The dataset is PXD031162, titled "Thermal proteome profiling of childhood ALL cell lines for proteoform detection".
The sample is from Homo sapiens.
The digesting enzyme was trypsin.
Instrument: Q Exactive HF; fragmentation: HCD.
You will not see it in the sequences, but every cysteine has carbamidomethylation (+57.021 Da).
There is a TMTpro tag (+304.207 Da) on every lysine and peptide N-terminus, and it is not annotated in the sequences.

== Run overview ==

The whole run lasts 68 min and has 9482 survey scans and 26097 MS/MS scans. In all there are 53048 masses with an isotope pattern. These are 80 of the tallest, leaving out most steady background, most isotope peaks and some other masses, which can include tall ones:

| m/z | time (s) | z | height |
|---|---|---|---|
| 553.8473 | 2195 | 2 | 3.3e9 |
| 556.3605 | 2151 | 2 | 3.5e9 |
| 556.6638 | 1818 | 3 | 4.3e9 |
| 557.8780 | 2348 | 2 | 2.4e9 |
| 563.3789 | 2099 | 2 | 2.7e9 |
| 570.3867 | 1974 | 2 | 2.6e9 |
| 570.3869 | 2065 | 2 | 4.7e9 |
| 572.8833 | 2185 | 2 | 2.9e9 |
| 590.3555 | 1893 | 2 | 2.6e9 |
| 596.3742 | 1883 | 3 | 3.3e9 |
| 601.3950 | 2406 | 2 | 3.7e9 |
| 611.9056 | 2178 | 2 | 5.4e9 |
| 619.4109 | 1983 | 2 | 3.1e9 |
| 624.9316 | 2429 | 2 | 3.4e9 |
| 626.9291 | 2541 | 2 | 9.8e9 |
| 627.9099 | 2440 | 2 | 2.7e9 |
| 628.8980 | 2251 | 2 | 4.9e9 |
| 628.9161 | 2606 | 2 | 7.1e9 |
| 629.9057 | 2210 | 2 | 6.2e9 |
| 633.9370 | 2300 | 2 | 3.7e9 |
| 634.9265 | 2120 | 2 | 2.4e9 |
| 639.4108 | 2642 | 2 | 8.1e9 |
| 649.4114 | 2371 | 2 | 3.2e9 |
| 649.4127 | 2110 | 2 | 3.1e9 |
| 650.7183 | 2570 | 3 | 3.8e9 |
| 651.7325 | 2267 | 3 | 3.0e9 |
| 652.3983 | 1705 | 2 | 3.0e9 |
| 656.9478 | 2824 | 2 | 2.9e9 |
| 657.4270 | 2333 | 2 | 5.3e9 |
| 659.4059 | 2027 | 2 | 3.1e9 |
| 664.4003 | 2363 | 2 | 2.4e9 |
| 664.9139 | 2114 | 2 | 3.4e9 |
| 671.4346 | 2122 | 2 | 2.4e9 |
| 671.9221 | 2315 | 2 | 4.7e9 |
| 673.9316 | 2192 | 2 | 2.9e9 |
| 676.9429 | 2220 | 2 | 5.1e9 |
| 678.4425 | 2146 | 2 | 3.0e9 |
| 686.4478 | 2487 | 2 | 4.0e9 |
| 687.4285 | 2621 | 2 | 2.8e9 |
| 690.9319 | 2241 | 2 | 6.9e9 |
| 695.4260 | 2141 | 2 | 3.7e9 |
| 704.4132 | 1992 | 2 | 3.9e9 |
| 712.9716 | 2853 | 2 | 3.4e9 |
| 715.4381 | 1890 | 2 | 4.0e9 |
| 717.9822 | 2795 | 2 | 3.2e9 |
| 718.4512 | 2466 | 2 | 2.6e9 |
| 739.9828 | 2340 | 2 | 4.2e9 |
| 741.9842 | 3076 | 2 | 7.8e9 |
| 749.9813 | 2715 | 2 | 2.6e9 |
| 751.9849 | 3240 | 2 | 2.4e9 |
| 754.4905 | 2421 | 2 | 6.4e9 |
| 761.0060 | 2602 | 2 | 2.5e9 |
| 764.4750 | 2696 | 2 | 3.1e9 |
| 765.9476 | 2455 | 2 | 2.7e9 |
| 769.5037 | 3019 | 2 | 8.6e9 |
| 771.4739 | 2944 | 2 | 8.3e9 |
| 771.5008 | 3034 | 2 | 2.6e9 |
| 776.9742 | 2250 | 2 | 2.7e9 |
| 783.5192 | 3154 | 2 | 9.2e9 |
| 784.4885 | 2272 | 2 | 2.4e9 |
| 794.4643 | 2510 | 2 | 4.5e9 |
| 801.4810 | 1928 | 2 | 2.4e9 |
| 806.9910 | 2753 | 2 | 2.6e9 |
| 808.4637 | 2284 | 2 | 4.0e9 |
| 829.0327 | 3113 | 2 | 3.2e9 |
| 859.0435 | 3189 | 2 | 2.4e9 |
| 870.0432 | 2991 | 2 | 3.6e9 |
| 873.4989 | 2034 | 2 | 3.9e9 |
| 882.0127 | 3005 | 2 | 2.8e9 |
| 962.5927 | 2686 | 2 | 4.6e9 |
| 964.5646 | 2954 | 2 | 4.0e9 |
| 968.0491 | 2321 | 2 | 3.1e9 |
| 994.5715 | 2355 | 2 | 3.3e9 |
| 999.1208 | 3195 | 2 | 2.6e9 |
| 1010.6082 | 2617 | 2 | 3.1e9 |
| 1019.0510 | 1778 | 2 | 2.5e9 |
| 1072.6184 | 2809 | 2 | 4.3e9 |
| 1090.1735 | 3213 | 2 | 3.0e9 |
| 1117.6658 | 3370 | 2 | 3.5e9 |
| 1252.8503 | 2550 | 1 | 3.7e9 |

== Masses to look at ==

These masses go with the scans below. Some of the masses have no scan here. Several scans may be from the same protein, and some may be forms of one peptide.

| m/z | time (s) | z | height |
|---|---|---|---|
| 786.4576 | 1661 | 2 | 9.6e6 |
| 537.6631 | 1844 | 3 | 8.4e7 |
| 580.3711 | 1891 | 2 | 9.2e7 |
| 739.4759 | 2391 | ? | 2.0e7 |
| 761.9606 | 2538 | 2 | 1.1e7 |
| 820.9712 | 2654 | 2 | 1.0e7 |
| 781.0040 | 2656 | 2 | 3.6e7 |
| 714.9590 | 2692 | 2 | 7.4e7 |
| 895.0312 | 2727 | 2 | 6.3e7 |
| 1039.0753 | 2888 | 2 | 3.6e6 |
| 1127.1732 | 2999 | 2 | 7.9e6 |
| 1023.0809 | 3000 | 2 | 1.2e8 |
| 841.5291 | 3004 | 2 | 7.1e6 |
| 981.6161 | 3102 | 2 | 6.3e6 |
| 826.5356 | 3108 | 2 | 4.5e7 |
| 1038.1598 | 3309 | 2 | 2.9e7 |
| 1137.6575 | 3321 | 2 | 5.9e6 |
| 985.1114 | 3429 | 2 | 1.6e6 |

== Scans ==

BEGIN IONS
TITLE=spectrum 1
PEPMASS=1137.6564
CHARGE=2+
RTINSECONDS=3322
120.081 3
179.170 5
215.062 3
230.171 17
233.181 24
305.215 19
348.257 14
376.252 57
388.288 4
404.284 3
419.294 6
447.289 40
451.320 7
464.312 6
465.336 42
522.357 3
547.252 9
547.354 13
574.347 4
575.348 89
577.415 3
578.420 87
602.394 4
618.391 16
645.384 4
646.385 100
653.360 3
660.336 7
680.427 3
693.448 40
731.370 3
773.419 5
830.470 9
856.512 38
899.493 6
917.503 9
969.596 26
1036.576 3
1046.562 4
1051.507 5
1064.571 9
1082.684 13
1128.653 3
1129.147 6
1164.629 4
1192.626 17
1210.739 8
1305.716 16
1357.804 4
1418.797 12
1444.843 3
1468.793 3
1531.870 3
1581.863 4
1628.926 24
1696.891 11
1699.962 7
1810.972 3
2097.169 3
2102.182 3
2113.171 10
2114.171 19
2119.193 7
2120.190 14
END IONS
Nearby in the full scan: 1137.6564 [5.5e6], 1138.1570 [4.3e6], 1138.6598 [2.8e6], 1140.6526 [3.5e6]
Top candidate: unknown

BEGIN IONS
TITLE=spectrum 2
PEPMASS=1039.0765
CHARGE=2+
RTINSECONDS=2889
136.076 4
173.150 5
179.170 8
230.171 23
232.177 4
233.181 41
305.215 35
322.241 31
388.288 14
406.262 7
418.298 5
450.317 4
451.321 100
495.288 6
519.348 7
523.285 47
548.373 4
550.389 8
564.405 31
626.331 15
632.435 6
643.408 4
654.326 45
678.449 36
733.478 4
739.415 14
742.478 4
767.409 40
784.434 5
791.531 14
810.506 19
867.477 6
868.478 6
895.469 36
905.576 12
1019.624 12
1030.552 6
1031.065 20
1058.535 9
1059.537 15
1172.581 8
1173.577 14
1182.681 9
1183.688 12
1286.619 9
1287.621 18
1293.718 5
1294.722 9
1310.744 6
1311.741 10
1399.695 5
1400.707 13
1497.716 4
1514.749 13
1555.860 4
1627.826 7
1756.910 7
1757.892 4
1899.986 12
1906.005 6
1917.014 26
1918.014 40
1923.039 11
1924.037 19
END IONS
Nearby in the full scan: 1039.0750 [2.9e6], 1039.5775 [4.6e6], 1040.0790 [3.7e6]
Top candidate: W[Dioxidation]MIQYNNLNLK
Confidence: highly likely, 90%
From: C-1-tetrahydrofolate synthase, cytoplasmic (MTHFD1, P11586)
Matched peaks:
| m/z | ion |
|---|---|
| 136.076 | immonium Y |
| 305.215 | whole tag |
| 451.321 | y1+ |
| 495.288 | a1+ |
| 523.285 | b1+ |
| 564.405 | y2+ |
| 626.331 | a2+ |
| 654.326 | b2+ |
| 678.449 | y3+ |
| 739.415 | a3+ |
| 767.409 | b3+ |
| 791.531 | y4+ |
| 867.477 | a4+ |
| 868.478 | a4+ 13C |
| 895.469 | b4+ |
| 905.576 | y5+ |
| 1019.624 | y6+ |
| 1058.535 | b5+ |
| 1172.581 | b6+ |
| 1182.681 | y7+ |
| 1183.688 | y7+ 13C |
| 1286.619 | b7+ |
| 1293.718 | y8-NH3+ |
| 1310.744 | y8+ |
| 1399.695 | b8+ |

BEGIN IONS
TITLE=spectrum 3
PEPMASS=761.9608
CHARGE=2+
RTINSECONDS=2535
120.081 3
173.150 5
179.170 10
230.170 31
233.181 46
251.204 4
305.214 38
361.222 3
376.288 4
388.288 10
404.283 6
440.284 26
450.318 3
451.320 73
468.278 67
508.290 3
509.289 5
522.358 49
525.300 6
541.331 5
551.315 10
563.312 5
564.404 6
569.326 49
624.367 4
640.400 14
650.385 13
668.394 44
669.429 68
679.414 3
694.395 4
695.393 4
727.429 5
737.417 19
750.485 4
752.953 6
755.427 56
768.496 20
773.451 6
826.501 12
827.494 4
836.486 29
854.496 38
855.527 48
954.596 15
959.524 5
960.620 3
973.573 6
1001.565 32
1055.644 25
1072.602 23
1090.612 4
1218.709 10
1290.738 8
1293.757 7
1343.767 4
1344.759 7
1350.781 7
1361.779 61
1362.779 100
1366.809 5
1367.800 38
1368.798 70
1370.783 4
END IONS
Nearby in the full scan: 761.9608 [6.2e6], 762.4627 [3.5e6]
Top candidate: YTVSVFAK
Confidence: almost certain, 99%
From: Tyrosine-protein kinase BTK (BTK, Q06187)
Matched peaks:
| m/z | ion |
|---|---|
| 120.081 | immonium F |
| 305.214 | whole tag |
| 440.284 | a1+ |
| 451.320 | y1+ |
| 468.278 | b1+ |
| 522.358 | y2+ |
| 541.331 | a2+ |
| 551.315 | b2-H2O+ |
| 569.326 | b2+ |
| 640.400 | a3+ |
| 650.385 | b3-H2O+ |
| 668.394 | b3+ |
| 669.429 | y3+ |
| 727.429 | a4+ |
| 737.417 | b4-H2O+ |
| 750.485 | y4-H2O+ |
| 752.953 | p-H2O++ |
| 755.427 | b4+ |
| 768.496 | y4+ |
| 826.501 | a5+ |
| 836.486 | b5-H2O+ |
| 854.496 | b5+ |
| 855.527 | y5+ |
| 954.596 | y6+ |
| 973.573 | a6+ |
| 1001.565 | b6+ |
| 1055.644 | y7+ |
| 1072.602 | b7+ |

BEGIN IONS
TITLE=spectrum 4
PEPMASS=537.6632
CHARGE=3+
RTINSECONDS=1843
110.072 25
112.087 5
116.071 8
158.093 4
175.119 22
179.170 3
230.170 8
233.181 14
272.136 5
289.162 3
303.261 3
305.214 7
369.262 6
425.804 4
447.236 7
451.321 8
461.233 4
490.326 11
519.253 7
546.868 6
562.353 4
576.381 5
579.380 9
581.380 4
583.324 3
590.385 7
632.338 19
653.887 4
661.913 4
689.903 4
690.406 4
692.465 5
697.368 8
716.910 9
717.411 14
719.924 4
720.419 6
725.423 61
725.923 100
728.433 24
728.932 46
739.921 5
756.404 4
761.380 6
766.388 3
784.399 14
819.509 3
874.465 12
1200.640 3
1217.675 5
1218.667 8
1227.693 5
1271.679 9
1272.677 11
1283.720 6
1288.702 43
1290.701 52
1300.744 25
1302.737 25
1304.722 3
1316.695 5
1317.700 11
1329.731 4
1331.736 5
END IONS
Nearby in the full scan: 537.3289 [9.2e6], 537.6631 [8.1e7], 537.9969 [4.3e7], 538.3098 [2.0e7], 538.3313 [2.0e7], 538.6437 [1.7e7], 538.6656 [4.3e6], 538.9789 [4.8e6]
Top candidate: KLELSE[Methyl]NR
Confidence: highly likely, 90%
From: Acidic leucine-rich nuclear phosphoprotein 32 family member B (ANP32B, Q92688)
Matched peaks:
| m/z | ion |
|---|---|
| 112.087 | immonium R-NH3 |
| 158.093 | y1-NH3+ |
| 175.119 | y1+ |
| 272.136 | y2-NH3+ |
| 289.162 | y2+ |
| 305.214 | whole tag |
| 369.262 | b1++ |
| 425.804 | b2++ |
| 490.326 | b3++ |
| 519.253 | y4+ |
| 546.868 | b4++ |
| 581.380 | b5-H2O++ |
| 590.385 | b5++ |
| 632.338 | y5+ |
| 661.913 | b6++ |
| 761.380 | y6+ |
| 874.465 | y7+ |

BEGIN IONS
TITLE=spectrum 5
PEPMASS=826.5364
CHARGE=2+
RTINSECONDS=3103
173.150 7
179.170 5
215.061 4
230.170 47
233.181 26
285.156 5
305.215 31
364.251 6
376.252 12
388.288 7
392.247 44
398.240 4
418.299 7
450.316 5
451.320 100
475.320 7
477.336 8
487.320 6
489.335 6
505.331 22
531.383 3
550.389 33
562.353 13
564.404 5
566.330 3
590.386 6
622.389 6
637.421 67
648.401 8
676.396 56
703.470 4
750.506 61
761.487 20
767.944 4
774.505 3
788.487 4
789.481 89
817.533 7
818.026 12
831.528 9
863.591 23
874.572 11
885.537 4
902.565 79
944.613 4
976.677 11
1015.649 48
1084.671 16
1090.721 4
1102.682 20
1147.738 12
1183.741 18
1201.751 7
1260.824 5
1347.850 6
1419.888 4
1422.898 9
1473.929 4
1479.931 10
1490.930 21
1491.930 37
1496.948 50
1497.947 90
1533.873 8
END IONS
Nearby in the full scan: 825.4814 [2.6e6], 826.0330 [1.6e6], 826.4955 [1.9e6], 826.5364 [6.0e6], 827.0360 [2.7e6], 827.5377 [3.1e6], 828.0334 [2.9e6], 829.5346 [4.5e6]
Top candidate: SLGNLILSVK
Confidence: almost certain, 99%
From: Rap1 GTPase-activating protein 2 (RAP1GAP2, Q684P5)
Matched peaks:
| m/z | ion |
|---|---|
| 285.156 | int. LGN |
| 305.215 | whole tag |
| 364.251 | a1+ |
| 392.247 | b1+ |
| 398.240 | int. LGNL |
| 451.320 | y1+ |
| 477.336 | a2+ |
| 487.320 | b2-H2O+ |
| 505.331 | b2+ |
| 550.389 | y2+ |
| 562.353 | b3+ |
| 637.421 | y3+ |
| 648.401 | a4+ |
| 676.396 | b4+ |
| 750.506 | y4+ |
| 761.487 | a5+ |
| 789.481 | b5+ |
| 817.533 | p-H2O++ |
| 818.026 | p-NH3++ |
| 863.591 | y5+ |
| 874.572 | a6+ |
| 885.537 | b6-NH3+ |
| 902.565 | b6+ |
| 976.677 | y6+ |
| 1015.649 | b7+ |
| 1084.671 | b8-H2O+ |
| 1090.721 | y7+ |
| 1102.682 | b8+ |
| 1147.738 | y8+ |
| 1183.741 | b9-H2O+ |
| 1201.751 | b9+ |
| 1260.824 | y9+ |

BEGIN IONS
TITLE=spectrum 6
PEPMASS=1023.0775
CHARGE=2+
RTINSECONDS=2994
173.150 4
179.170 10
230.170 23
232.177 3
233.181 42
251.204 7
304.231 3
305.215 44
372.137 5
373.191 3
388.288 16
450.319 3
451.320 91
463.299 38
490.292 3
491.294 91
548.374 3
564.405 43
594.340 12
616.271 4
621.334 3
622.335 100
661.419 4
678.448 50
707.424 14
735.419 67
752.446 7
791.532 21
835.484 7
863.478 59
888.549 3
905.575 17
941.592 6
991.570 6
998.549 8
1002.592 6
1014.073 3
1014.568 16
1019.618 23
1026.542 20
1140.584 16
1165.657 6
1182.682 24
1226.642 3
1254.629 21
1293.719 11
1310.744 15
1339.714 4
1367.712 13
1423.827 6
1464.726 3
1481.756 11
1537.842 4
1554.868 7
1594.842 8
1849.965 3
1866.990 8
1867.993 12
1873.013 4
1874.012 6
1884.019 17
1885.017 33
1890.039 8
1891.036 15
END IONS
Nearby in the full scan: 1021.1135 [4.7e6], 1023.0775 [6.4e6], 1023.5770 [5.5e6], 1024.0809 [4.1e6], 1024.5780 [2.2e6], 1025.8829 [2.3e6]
Against scan 2, the neutral mass is about 32.00 Da lighter. Recurring here: scan 2's y1+, y2+, y3+, y4+, y5+, y6+, y7+ and y8+. Shifted by that mass: that scan's b1+ to 491.294, b2+ to 622.335, b3+ to 735.419, b4+ to 863.478, b5+ to 1026.542.
Top candidate: WMIQYNNLNLK
Confidence: almost certain, 99%
From: C-1-tetrahydrofolate synthase, cytoplasmic (MTHFD1, P11586)
Matched peaks:
| m/z | ion |
|---|---|
| 305.215 | whole tag |
| 373.191 | int. MIQ |
| 451.320 | y1+ |
| 463.299 | a1+ |
| 491.294 | b1+ |
| 564.405 | y2+ |
| 594.340 | a2+ |
| 622.335 | b2+ |
| 661.419 | y3-NH3+ |
| 678.448 | y3+ |
| 707.424 | a3+ |
| 735.419 | b3+ |
| 791.532 | y4+ |
| 835.484 | a4+ |
| 863.478 | b4+ |
| 888.549 | y5-NH3+ |
| 905.575 | y5+ |
| 998.549 | a5+ |
| 1002.592 | y6-NH3+ |
| 1014.073 | p-H2O++ |
| 1014.568 | p-NH3++ |
| 1019.618 | y6+ |
| 1026.542 | b5+ |
| 1140.584 | b6+ |
| 1165.657 | y7-NH3+ |
| 1182.682 | y7+ |
| 1254.629 | b7+ |
| 1293.719 | y8-NH3+ |
| 1310.744 | y8+ |
| 1339.714 | a8+ |
| 1367.712 | b8+ |
| 1423.827 | y9+ |
| 1464.726 | b9-NH3+ |
| 1481.756 | b9+ |
| 1537.842 | y10-NH3+ |
| 1554.868 | y10+ |
| 1594.842 | b10+ |

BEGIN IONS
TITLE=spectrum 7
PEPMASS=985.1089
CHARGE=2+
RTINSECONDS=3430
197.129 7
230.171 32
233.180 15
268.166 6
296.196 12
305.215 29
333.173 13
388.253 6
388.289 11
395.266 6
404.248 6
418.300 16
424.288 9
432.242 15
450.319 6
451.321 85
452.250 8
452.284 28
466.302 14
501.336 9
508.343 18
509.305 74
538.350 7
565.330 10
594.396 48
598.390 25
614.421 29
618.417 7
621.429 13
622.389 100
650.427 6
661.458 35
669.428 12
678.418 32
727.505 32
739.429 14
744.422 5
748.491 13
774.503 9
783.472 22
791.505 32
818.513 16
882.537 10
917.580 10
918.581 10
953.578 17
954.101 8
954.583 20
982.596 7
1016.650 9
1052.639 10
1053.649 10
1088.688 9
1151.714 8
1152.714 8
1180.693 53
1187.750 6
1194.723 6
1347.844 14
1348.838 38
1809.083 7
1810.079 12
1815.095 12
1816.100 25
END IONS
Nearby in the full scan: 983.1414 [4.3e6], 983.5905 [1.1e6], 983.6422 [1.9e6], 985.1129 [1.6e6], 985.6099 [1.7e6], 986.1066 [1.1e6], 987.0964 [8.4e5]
Top candidate: FGIPVVVAVNAFK
Confidence: almost certain, 99%
From: C-1-tetrahydrofolate synthase, cytoplasmic (MTHFD1, P11586)
Matched peaks:
| m/z | ion |
|---|---|
| 197.129 | int. PV |
| 268.166 | int. GIP |
| 296.196 | int. PVV |
| 305.215 | whole tag |
| 395.266 | int. PVVV |
| 424.288 | a1+ |
| 451.321 | y1+ |
| 452.284 | b1+ |
| 466.302 | int. PVVVA |
| 509.305 | b2+ |
| 594.396 | a3+ |
| 598.390 | y2+ |
| 622.389 | b3+ |
| 669.428 | y3+ |
| 783.472 | y4+ |
| 818.513 | b5+ |
| 882.537 | y5+ |
| 917.580 | b6+ |
| 918.581 | b6+ 13C |
| 953.578 | y6+ |
| 954.583 | y6+ 13C |
| 1016.650 | b7+ |
| 1052.639 | y7+ |
| 1053.649 | y7+ 13C |
| 1151.714 | y8+ |
| 1152.714 | y8+ 13C |
| 1347.844 | y10+ |

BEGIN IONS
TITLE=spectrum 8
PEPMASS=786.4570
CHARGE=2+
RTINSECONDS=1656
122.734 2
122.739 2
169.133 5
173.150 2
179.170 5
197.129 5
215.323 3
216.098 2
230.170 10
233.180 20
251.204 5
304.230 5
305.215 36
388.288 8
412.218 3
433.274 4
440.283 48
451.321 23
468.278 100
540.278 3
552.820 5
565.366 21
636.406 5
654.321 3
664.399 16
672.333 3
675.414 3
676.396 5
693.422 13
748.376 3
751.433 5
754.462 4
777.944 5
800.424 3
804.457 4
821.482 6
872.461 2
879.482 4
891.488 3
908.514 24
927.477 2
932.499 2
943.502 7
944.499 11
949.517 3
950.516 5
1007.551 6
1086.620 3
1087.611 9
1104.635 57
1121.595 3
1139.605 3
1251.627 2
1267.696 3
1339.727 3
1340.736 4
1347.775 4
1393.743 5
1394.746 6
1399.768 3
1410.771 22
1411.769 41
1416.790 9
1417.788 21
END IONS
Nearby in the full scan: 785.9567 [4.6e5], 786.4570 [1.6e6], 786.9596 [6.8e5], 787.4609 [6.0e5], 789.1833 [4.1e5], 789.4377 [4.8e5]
Top candidate: YPVSQQNK
Confidence: almost certain, 99%
From: Tyrosine-protein kinase BTK (BTK, Q06187)
Matched peaks:
| m/z | ion |
|---|---|
| 169.133 | int. PV-CO |
| 197.129 | int. PV |
| 216.098 | int. SQ |
| 305.215 | whole tag |
| 412.218 | int. PVSQ |
| 440.283 | a1+ |
| 451.321 | y1+ |
| 468.278 | b1+ |
| 540.278 | int. PVSQQ |
| 552.820 | y7++ |
| 565.366 | y2+ |
| 636.406 | a3+ |
| 654.321 | int. PVSQQN |
| 664.399 | b3+ |
| 675.414 | y3-H2O+ |
| 676.396 | y3-NH3+ |
| 693.422 | y3+ |
| 751.433 | b4+ |
| 777.944 | p-NH3++ |
| 804.457 | y4-NH3+ |
| 821.482 | y4+ |
| 879.482 | b5+ |
| 891.488 | y5-NH3+ |
| 908.514 | y5+ |
| 1007.551 | b6+ |
| 1086.620 | y7-H2O+ |
| 1087.611 | y7-NH3+ |
| 1104.635 | y7+ |
| 1121.595 | b7+ |

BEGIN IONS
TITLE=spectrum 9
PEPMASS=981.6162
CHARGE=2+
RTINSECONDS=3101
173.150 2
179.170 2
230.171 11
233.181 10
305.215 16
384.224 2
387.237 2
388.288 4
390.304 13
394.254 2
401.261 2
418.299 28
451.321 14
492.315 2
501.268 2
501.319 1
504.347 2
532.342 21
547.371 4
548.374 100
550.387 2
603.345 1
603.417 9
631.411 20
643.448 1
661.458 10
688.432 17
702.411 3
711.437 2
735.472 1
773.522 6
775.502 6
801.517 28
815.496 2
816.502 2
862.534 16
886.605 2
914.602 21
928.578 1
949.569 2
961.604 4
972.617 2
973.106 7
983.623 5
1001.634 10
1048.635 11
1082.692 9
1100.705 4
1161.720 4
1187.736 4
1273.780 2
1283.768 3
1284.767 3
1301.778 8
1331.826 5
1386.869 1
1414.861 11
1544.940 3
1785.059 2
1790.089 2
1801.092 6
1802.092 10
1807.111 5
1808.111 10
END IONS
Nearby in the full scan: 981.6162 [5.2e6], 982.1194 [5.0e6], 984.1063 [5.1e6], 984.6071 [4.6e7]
Top candidate: INVGLISVSNLPK
Confidence: almost certain, 99%
From: Acidic leucine-rich nuclear phosphoprotein 32 family member B (ANP32B, Q92688)
Matched peaks:
| m/z | ion |
|---|---|
| 305.215 | whole tag |
| 384.224 | int. NVGL |
| 390.304 | a1+ |
| 418.299 | b1+ |
| 451.321 | y1+ |
| 504.347 | a2+ |
| 532.342 | b2+ |
| 548.374 | y2+ |
| 603.417 | a3+ |
| 631.411 | b3+ |
| 643.448 | y3-H2O+ |
| 661.458 | y3+ |
| 688.432 | b4+ |
| 773.522 | a5+ |
| 775.502 | y4+ |
| 801.517 | b5+ |
| 862.534 | y5+ |
| 886.605 | a6+ |
| 914.602 | b6+ |
| 961.604 | y6+ |
| 972.617 | p-H2O++ |
| 973.106 | p-NH3++ |
| 983.623 | b7-H2O+ |
| 1001.634 | b7+ |
| 1048.635 | y7+ |
| 1082.692 | b8-H2O+ |
| 1100.705 | b8+ |
| 1161.720 | y8+ |
| 1187.736 | b9+ |
| 1273.780 | a10+ |
| 1283.768 | b10-H2O+ |
| 1284.767 | b10-H2O+ 13C |
| 1301.778 | b10+ |
| 1331.826 | y10+ |
| 1386.869 | a11+ |
| 1414.861 | b11+ |
| 1544.940 | y12+ |

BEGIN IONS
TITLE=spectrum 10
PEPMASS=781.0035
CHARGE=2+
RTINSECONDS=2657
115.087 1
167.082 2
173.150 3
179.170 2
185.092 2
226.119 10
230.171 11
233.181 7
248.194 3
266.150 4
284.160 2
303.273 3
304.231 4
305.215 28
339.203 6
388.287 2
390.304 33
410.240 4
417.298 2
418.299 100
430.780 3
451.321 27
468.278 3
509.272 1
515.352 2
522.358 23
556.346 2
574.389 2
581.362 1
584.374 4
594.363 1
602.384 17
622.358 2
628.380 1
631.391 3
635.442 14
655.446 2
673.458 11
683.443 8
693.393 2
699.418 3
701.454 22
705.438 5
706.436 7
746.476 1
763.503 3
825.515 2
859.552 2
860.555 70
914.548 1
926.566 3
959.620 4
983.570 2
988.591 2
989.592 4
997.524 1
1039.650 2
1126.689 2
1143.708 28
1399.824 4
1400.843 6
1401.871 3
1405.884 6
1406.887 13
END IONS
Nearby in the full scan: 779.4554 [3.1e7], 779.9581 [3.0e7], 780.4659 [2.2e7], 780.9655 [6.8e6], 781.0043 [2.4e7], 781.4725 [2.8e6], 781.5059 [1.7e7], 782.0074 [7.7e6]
Top candidate: LPSVPQIAK
Confidence: almost certain, 99%
From: Rap1 GTPase-activating protein 2 (RAP1GAP2, Q684P5)
Matched peaks:
| m/z | ion |
|---|---|
| 167.082 | int. PS-H2O |
| 185.092 | int. PS |
| 226.119 | int. PQ |
| 266.150 | int. PSV-H2O |
| 284.160 | int. PSV |
| 305.215 | whole tag |
| 339.203 | int. PQI |
| 390.304 | a1+ |
| 410.240 | int. PQIA |
| 418.299 | b1+ |
| 430.780 | y5++ |
| 451.321 | y1+ |
| 509.272 | int. PSVPQ |
| 515.352 | b2+ |
| 522.358 | y2+ |
| 574.389 | a3+ |
| 584.374 | b3-H2O+ |
| 602.384 | b3+ |
| 622.358 | int. PSVPQI |
| 635.442 | y3+ |
| 673.458 | a4+ |
| 683.443 | b4-H2O+ |
| 701.454 | b4+ |
| 746.476 | y4-NH3+ |
| 763.503 | y4+ |
| 860.555 | y5+ |
| 926.566 | b6+ |
| 959.620 | y6+ |
| 1039.650 | b7+ |
| 1126.689 | y8-NH3+ |
| 1143.708 | y8+ |

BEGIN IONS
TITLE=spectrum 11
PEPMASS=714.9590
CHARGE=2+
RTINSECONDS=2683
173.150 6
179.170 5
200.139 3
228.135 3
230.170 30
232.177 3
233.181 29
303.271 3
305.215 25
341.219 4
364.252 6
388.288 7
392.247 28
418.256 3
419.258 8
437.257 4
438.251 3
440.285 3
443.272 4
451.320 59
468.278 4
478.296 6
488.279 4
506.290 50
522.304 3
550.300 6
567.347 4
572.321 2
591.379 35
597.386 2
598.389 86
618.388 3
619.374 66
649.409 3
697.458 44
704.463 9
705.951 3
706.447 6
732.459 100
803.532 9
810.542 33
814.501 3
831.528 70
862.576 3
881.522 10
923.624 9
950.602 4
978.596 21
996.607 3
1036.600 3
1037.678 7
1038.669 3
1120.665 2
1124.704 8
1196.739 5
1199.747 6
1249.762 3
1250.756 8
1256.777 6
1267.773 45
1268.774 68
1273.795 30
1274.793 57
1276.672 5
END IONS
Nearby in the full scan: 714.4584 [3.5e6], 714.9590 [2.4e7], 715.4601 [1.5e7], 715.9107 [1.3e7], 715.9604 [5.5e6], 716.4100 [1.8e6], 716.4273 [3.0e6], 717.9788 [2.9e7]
Top candidate: SNILVFK
Confidence: almost certain, 99%
From: Heat shock 70 kDa protein 14 (HSPA14, Q0VDF9)
Matched peaks:
| m/z | ion |
|---|---|
| 200.139 | int. NI-CO |
| 228.135 | int. NI |
| 305.215 | whole tag |
| 341.219 | int. NIL |
| 364.252 | a1+ |
| 392.247 | b1+ |
| 440.285 | int. NILV |
| 451.320 | y1+ |
| 478.296 | a2+ |
| 488.279 | b2-H2O+ |
| 506.290 | b2+ |
| 591.379 | a3+ |
| 598.389 | y2+ |
| 619.374 | b3+ |
| 697.458 | y3+ |
| 704.463 | a4+ |
| 705.951 | p-H2O++ |
| 706.447 | p-NH3++ |
| 732.459 | b4+ |
| 803.532 | a5+ |
| 810.542 | y4+ |
| 814.501 | b5-NH3+ |
| 831.528 | b5+ |
| 923.624 | y5+ |
| 950.602 | a6+ |
| 978.596 | b6+ |
| 1037.678 | y6+ |

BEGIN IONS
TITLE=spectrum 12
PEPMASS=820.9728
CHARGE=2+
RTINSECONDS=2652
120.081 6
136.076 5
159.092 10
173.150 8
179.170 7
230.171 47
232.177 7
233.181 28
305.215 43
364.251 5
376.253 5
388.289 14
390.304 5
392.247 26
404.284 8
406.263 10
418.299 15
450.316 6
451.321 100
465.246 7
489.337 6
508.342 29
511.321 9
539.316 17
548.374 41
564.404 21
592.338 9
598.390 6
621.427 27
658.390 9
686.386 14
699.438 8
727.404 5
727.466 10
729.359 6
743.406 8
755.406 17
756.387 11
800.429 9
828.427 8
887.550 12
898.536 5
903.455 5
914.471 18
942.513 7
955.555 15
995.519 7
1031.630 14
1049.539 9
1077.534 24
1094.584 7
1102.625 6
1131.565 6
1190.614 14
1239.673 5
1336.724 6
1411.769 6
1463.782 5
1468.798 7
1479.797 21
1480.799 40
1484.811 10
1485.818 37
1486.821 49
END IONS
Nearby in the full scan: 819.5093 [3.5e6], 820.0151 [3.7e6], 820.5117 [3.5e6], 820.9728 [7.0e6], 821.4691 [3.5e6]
Top candidate: SFFGGNYIK
Confidence: almost certain, 99%
From: Cocaine esterase (CES2, O00748)
Matched peaks:
| m/z | ion |
|---|---|
| 120.081 | immonium F |
| 136.076 | immonium Y |
| 305.215 | whole tag |
| 364.251 | a1+ |
| 392.247 | b1+ |
| 451.321 | y1+ |
| 511.321 | a2+ |
| 539.316 | b2+ |
| 564.404 | y2+ |
| 658.390 | a3+ |
| 686.386 | b3+ |
| 727.466 | y3+ |
| 743.406 | b4+ |
| 800.429 | b5+ |
| 898.536 | y5+ |
| 914.471 | b6+ |
| 955.555 | y6+ |
| 1049.539 | a7+ |
| 1077.534 | b7+ |
| 1102.625 | y7+ |
| 1190.614 | b8+ |

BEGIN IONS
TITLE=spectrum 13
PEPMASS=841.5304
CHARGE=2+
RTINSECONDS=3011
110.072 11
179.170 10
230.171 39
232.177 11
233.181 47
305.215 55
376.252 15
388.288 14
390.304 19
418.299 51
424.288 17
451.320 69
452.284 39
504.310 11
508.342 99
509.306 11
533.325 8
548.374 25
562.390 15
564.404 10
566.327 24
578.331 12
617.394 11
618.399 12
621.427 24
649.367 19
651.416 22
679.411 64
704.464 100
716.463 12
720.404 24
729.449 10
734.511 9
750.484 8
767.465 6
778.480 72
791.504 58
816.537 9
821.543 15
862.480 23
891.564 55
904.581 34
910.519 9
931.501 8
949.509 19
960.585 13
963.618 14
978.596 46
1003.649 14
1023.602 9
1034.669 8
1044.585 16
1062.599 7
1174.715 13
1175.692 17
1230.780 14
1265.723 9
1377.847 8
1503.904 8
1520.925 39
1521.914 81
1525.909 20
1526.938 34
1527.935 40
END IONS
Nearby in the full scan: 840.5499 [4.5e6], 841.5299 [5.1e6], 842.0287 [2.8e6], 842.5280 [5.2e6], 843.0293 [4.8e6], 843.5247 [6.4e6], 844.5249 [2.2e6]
Top candidate: FGGLVLSPVGK
Confidence: almost certain, 99%
From: 18S rRNA aminocarboxypropyltransferase (TSR3, Q9UJK0)
Matched peaks:
| m/z | ion |
|---|---|
| 305.215 | whole tag |
| 424.288 | a1+ |
| 451.320 | y1+ |
| 452.284 | b1+ |
| 508.342 | y2+ |
| 509.306 | b2+ |
| 566.327 | b3+ |
| 651.416 | a4+ |
| 679.411 | b4+ |
| 704.464 | y4+ |
| 750.484 | a5+ |
| 778.480 | b5+ |
| 791.504 | y5+ |
| 891.564 | b6+ |
| 904.581 | y6+ |
| 960.585 | b7-H2O+ |
| 978.596 | b7+ |
| 1003.649 | y7+ |
| 1174.715 | b9+ |
| 1230.780 | y10+ |

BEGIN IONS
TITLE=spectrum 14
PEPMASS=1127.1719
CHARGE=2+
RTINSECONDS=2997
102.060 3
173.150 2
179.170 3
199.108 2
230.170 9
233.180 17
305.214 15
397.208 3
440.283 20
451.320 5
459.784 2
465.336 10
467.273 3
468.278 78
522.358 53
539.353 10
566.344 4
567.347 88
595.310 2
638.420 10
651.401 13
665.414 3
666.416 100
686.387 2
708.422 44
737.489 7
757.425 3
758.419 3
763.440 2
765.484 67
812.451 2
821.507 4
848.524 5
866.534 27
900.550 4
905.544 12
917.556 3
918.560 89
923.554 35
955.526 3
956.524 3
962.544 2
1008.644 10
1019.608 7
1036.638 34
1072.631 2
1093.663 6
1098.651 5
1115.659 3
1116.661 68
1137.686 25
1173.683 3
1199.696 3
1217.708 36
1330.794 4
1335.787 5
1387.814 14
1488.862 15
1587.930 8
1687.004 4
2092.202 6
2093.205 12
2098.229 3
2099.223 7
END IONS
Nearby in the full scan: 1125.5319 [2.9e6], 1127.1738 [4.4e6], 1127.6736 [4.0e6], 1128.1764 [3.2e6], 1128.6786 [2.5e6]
Top candidate: unidentified

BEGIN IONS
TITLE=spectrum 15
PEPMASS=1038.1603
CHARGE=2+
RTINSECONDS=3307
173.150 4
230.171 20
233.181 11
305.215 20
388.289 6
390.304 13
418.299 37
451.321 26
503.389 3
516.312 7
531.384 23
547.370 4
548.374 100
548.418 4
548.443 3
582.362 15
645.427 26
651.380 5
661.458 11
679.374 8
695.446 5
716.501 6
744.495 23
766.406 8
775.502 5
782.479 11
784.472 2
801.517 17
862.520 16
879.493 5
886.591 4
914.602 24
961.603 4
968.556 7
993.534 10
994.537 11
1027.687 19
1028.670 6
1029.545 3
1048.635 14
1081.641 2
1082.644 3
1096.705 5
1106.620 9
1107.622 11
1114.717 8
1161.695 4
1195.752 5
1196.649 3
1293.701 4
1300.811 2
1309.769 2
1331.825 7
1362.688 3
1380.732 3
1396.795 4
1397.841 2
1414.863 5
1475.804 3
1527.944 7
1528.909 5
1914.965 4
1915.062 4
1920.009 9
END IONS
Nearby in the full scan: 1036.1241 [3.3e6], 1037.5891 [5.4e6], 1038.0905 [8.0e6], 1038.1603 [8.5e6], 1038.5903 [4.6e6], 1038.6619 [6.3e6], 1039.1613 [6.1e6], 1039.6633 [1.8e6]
Compared with scan 9, the neutral mass is about 113.09 Da heavier. The peaks in common include that scan's b1+, y1+, y2+, y3+, y4+, y6+, y7+ and y10+. Shifted by that mass: that scan's b2+ to 645.427 (b3+ here), b3+ to 744.495 (b4+ here), b4+ to 801.517 (b5+ here), b5+ to 914.602 (b6+ here), b6+ to 1027.687 (b7+ here).
Top candidate: LINVGLISVSNLPK
Confidence: almost certain, 99%
From: Acidic leucine-rich nuclear phosphoprotein 32 family member B (ANP32B, Q92688)
Matched peaks:
| m/z | ion |
|---|---|
| 305.215 | whole tag |
| 390.304 | a1+ |
| 418.299 | b1+ |
| 451.321 | y1+ |
| 503.389 | a2+ |
| 516.312 | y7-NH3++ |
| 531.384 | b2+ |
| 548.374 | y2+ |
| 645.427 | b3+ |
| 661.458 | y3+ |
| 716.501 | a4+ |
| 744.495 | b4+ |
| 775.502 | y4+ |
| 801.517 | b5+ |
| 914.602 | b6+ |
| 961.603 | y6+ |
| 1027.687 | b7+ |
| 1048.635 | y7+ |
| 1096.705 | b8-H2O+ |
| 1114.717 | b8+ |
| 1300.811 | b10+ |
| 1331.825 | y10+ |
| 1397.841 | b11-NH3+ |
| 1414.863 | b11+ |
| 1527.944 | b12+ |

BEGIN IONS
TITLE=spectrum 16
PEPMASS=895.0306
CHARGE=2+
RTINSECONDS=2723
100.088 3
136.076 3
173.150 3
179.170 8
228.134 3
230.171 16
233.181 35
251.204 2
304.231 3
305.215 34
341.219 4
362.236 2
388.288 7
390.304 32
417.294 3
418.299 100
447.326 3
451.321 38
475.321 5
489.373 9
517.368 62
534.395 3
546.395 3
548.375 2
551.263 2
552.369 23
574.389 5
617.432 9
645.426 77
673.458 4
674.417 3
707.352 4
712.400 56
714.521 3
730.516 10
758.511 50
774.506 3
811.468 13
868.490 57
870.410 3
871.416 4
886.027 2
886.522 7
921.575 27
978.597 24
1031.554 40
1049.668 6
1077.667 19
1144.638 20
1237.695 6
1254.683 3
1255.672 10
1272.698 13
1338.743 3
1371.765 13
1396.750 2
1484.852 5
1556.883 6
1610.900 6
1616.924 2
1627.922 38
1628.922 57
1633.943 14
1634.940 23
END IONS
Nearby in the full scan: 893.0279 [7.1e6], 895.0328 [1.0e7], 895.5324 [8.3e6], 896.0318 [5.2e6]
Top candidate: LVQLYGVCTK
Confidence: almost certain, 99%
From: Tyrosine-protein kinase BTK (BTK, Q06187)
Matched peaks:
| m/z | ion |
|---|---|
| 136.076 | immonium Y |
| 228.134 | int. VQ |
| 305.215 | whole tag |
| 341.219 | int. VQL |
| 390.304 | a1+ |
| 418.299 | b1+ |
| 451.321 | y1+ |
| 489.373 | a2+ |
| 517.368 | b2+ |
| 552.369 | y2+ |
| 617.432 | a3+ |
| 645.426 | b3+ |
| 712.400 | y3+ |
| 730.516 | a4+ |
| 758.511 | b4+ |
| 811.468 | y4+ |
| 868.490 | y5+ |
| 886.027 | p-H2O++ |
| 886.522 | p-NH3++ |
| 921.575 | b5+ |
| 978.597 | b6+ |
| 1031.554 | y6+ |
| 1049.668 | a7+ |
| 1077.667 | b7+ |
| 1144.638 | y7+ |
| 1237.695 | b8+ |
| 1254.683 | y8-H2O+ |
| 1255.672 | y8-NH3+ |
| 1272.698 | y8+ |
| 1338.743 | b9+ |
| 1371.765 | y9+ |

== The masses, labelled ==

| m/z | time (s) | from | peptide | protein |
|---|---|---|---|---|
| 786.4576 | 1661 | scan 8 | YPVSQQNK | BTK |
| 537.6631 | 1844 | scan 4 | KLELSE[Methyl]NR | ANP32B |
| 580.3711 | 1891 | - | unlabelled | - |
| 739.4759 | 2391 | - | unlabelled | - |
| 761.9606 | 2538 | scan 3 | YTVSVFAK | BTK |
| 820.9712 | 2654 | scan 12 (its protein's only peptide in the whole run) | SFFGGNYIK | CES2 (rests on one peptide) |
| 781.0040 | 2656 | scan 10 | LPSVPQIAK | RAP1GAP2 |
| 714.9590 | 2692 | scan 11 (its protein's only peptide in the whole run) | SNILVFK | HSPA14 (rests on one peptide) |
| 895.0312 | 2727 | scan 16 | LVQLYGVCTK | BTK |
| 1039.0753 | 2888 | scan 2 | W[Dioxidation]MIQYNNLNLK | MTHFD1 |
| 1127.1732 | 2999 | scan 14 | unlabelled | - |
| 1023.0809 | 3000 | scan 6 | WMIQYNNLNLK | MTHFD1 |
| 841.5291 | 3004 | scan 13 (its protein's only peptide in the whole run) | FGGLVLSPVGK | TSR3 (rests on one peptide) |
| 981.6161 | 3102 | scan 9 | INVGLISVSNLPK | ANP32B |
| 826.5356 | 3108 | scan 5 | SLGNLILSVK | RAP1GAP2 |
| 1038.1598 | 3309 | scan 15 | LINVGLISVSNLPK | ANP32B |
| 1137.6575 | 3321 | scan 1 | unlabelled | - |
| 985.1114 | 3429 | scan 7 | FGIPVVVAVNAFK | MTHFD1 |

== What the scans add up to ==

- Scans 2, 6 and 7: 2 peptides of C-1-tetrahydrofolate synthase, cytoplasmic (MTHFD1, P11586). These scans cover residues 303-313 and 748-760 of its 935 residues.
- Scans 3, 8 and 16: 3 peptides of Tyrosine-protein kinase BTK (BTK, Q06187). These scans cover residues 315-322, 375-382 and 457-466 of its 659 residues.
- Scans 4, 9 and 15: 3 peptides of Acidic leucine-rich nuclear phosphoprotein 32 family member B (ANP32B, Q92688). These scans cover residues 49-62 and 68-75 of its 251 residues.
- Scans 5 and 10: 2 peptides of Rap1 GTPase-activating protein 2 (RAP1GAP2, Q684P5). These scans cover residues 175-184 and 217-225 of its 730 residues.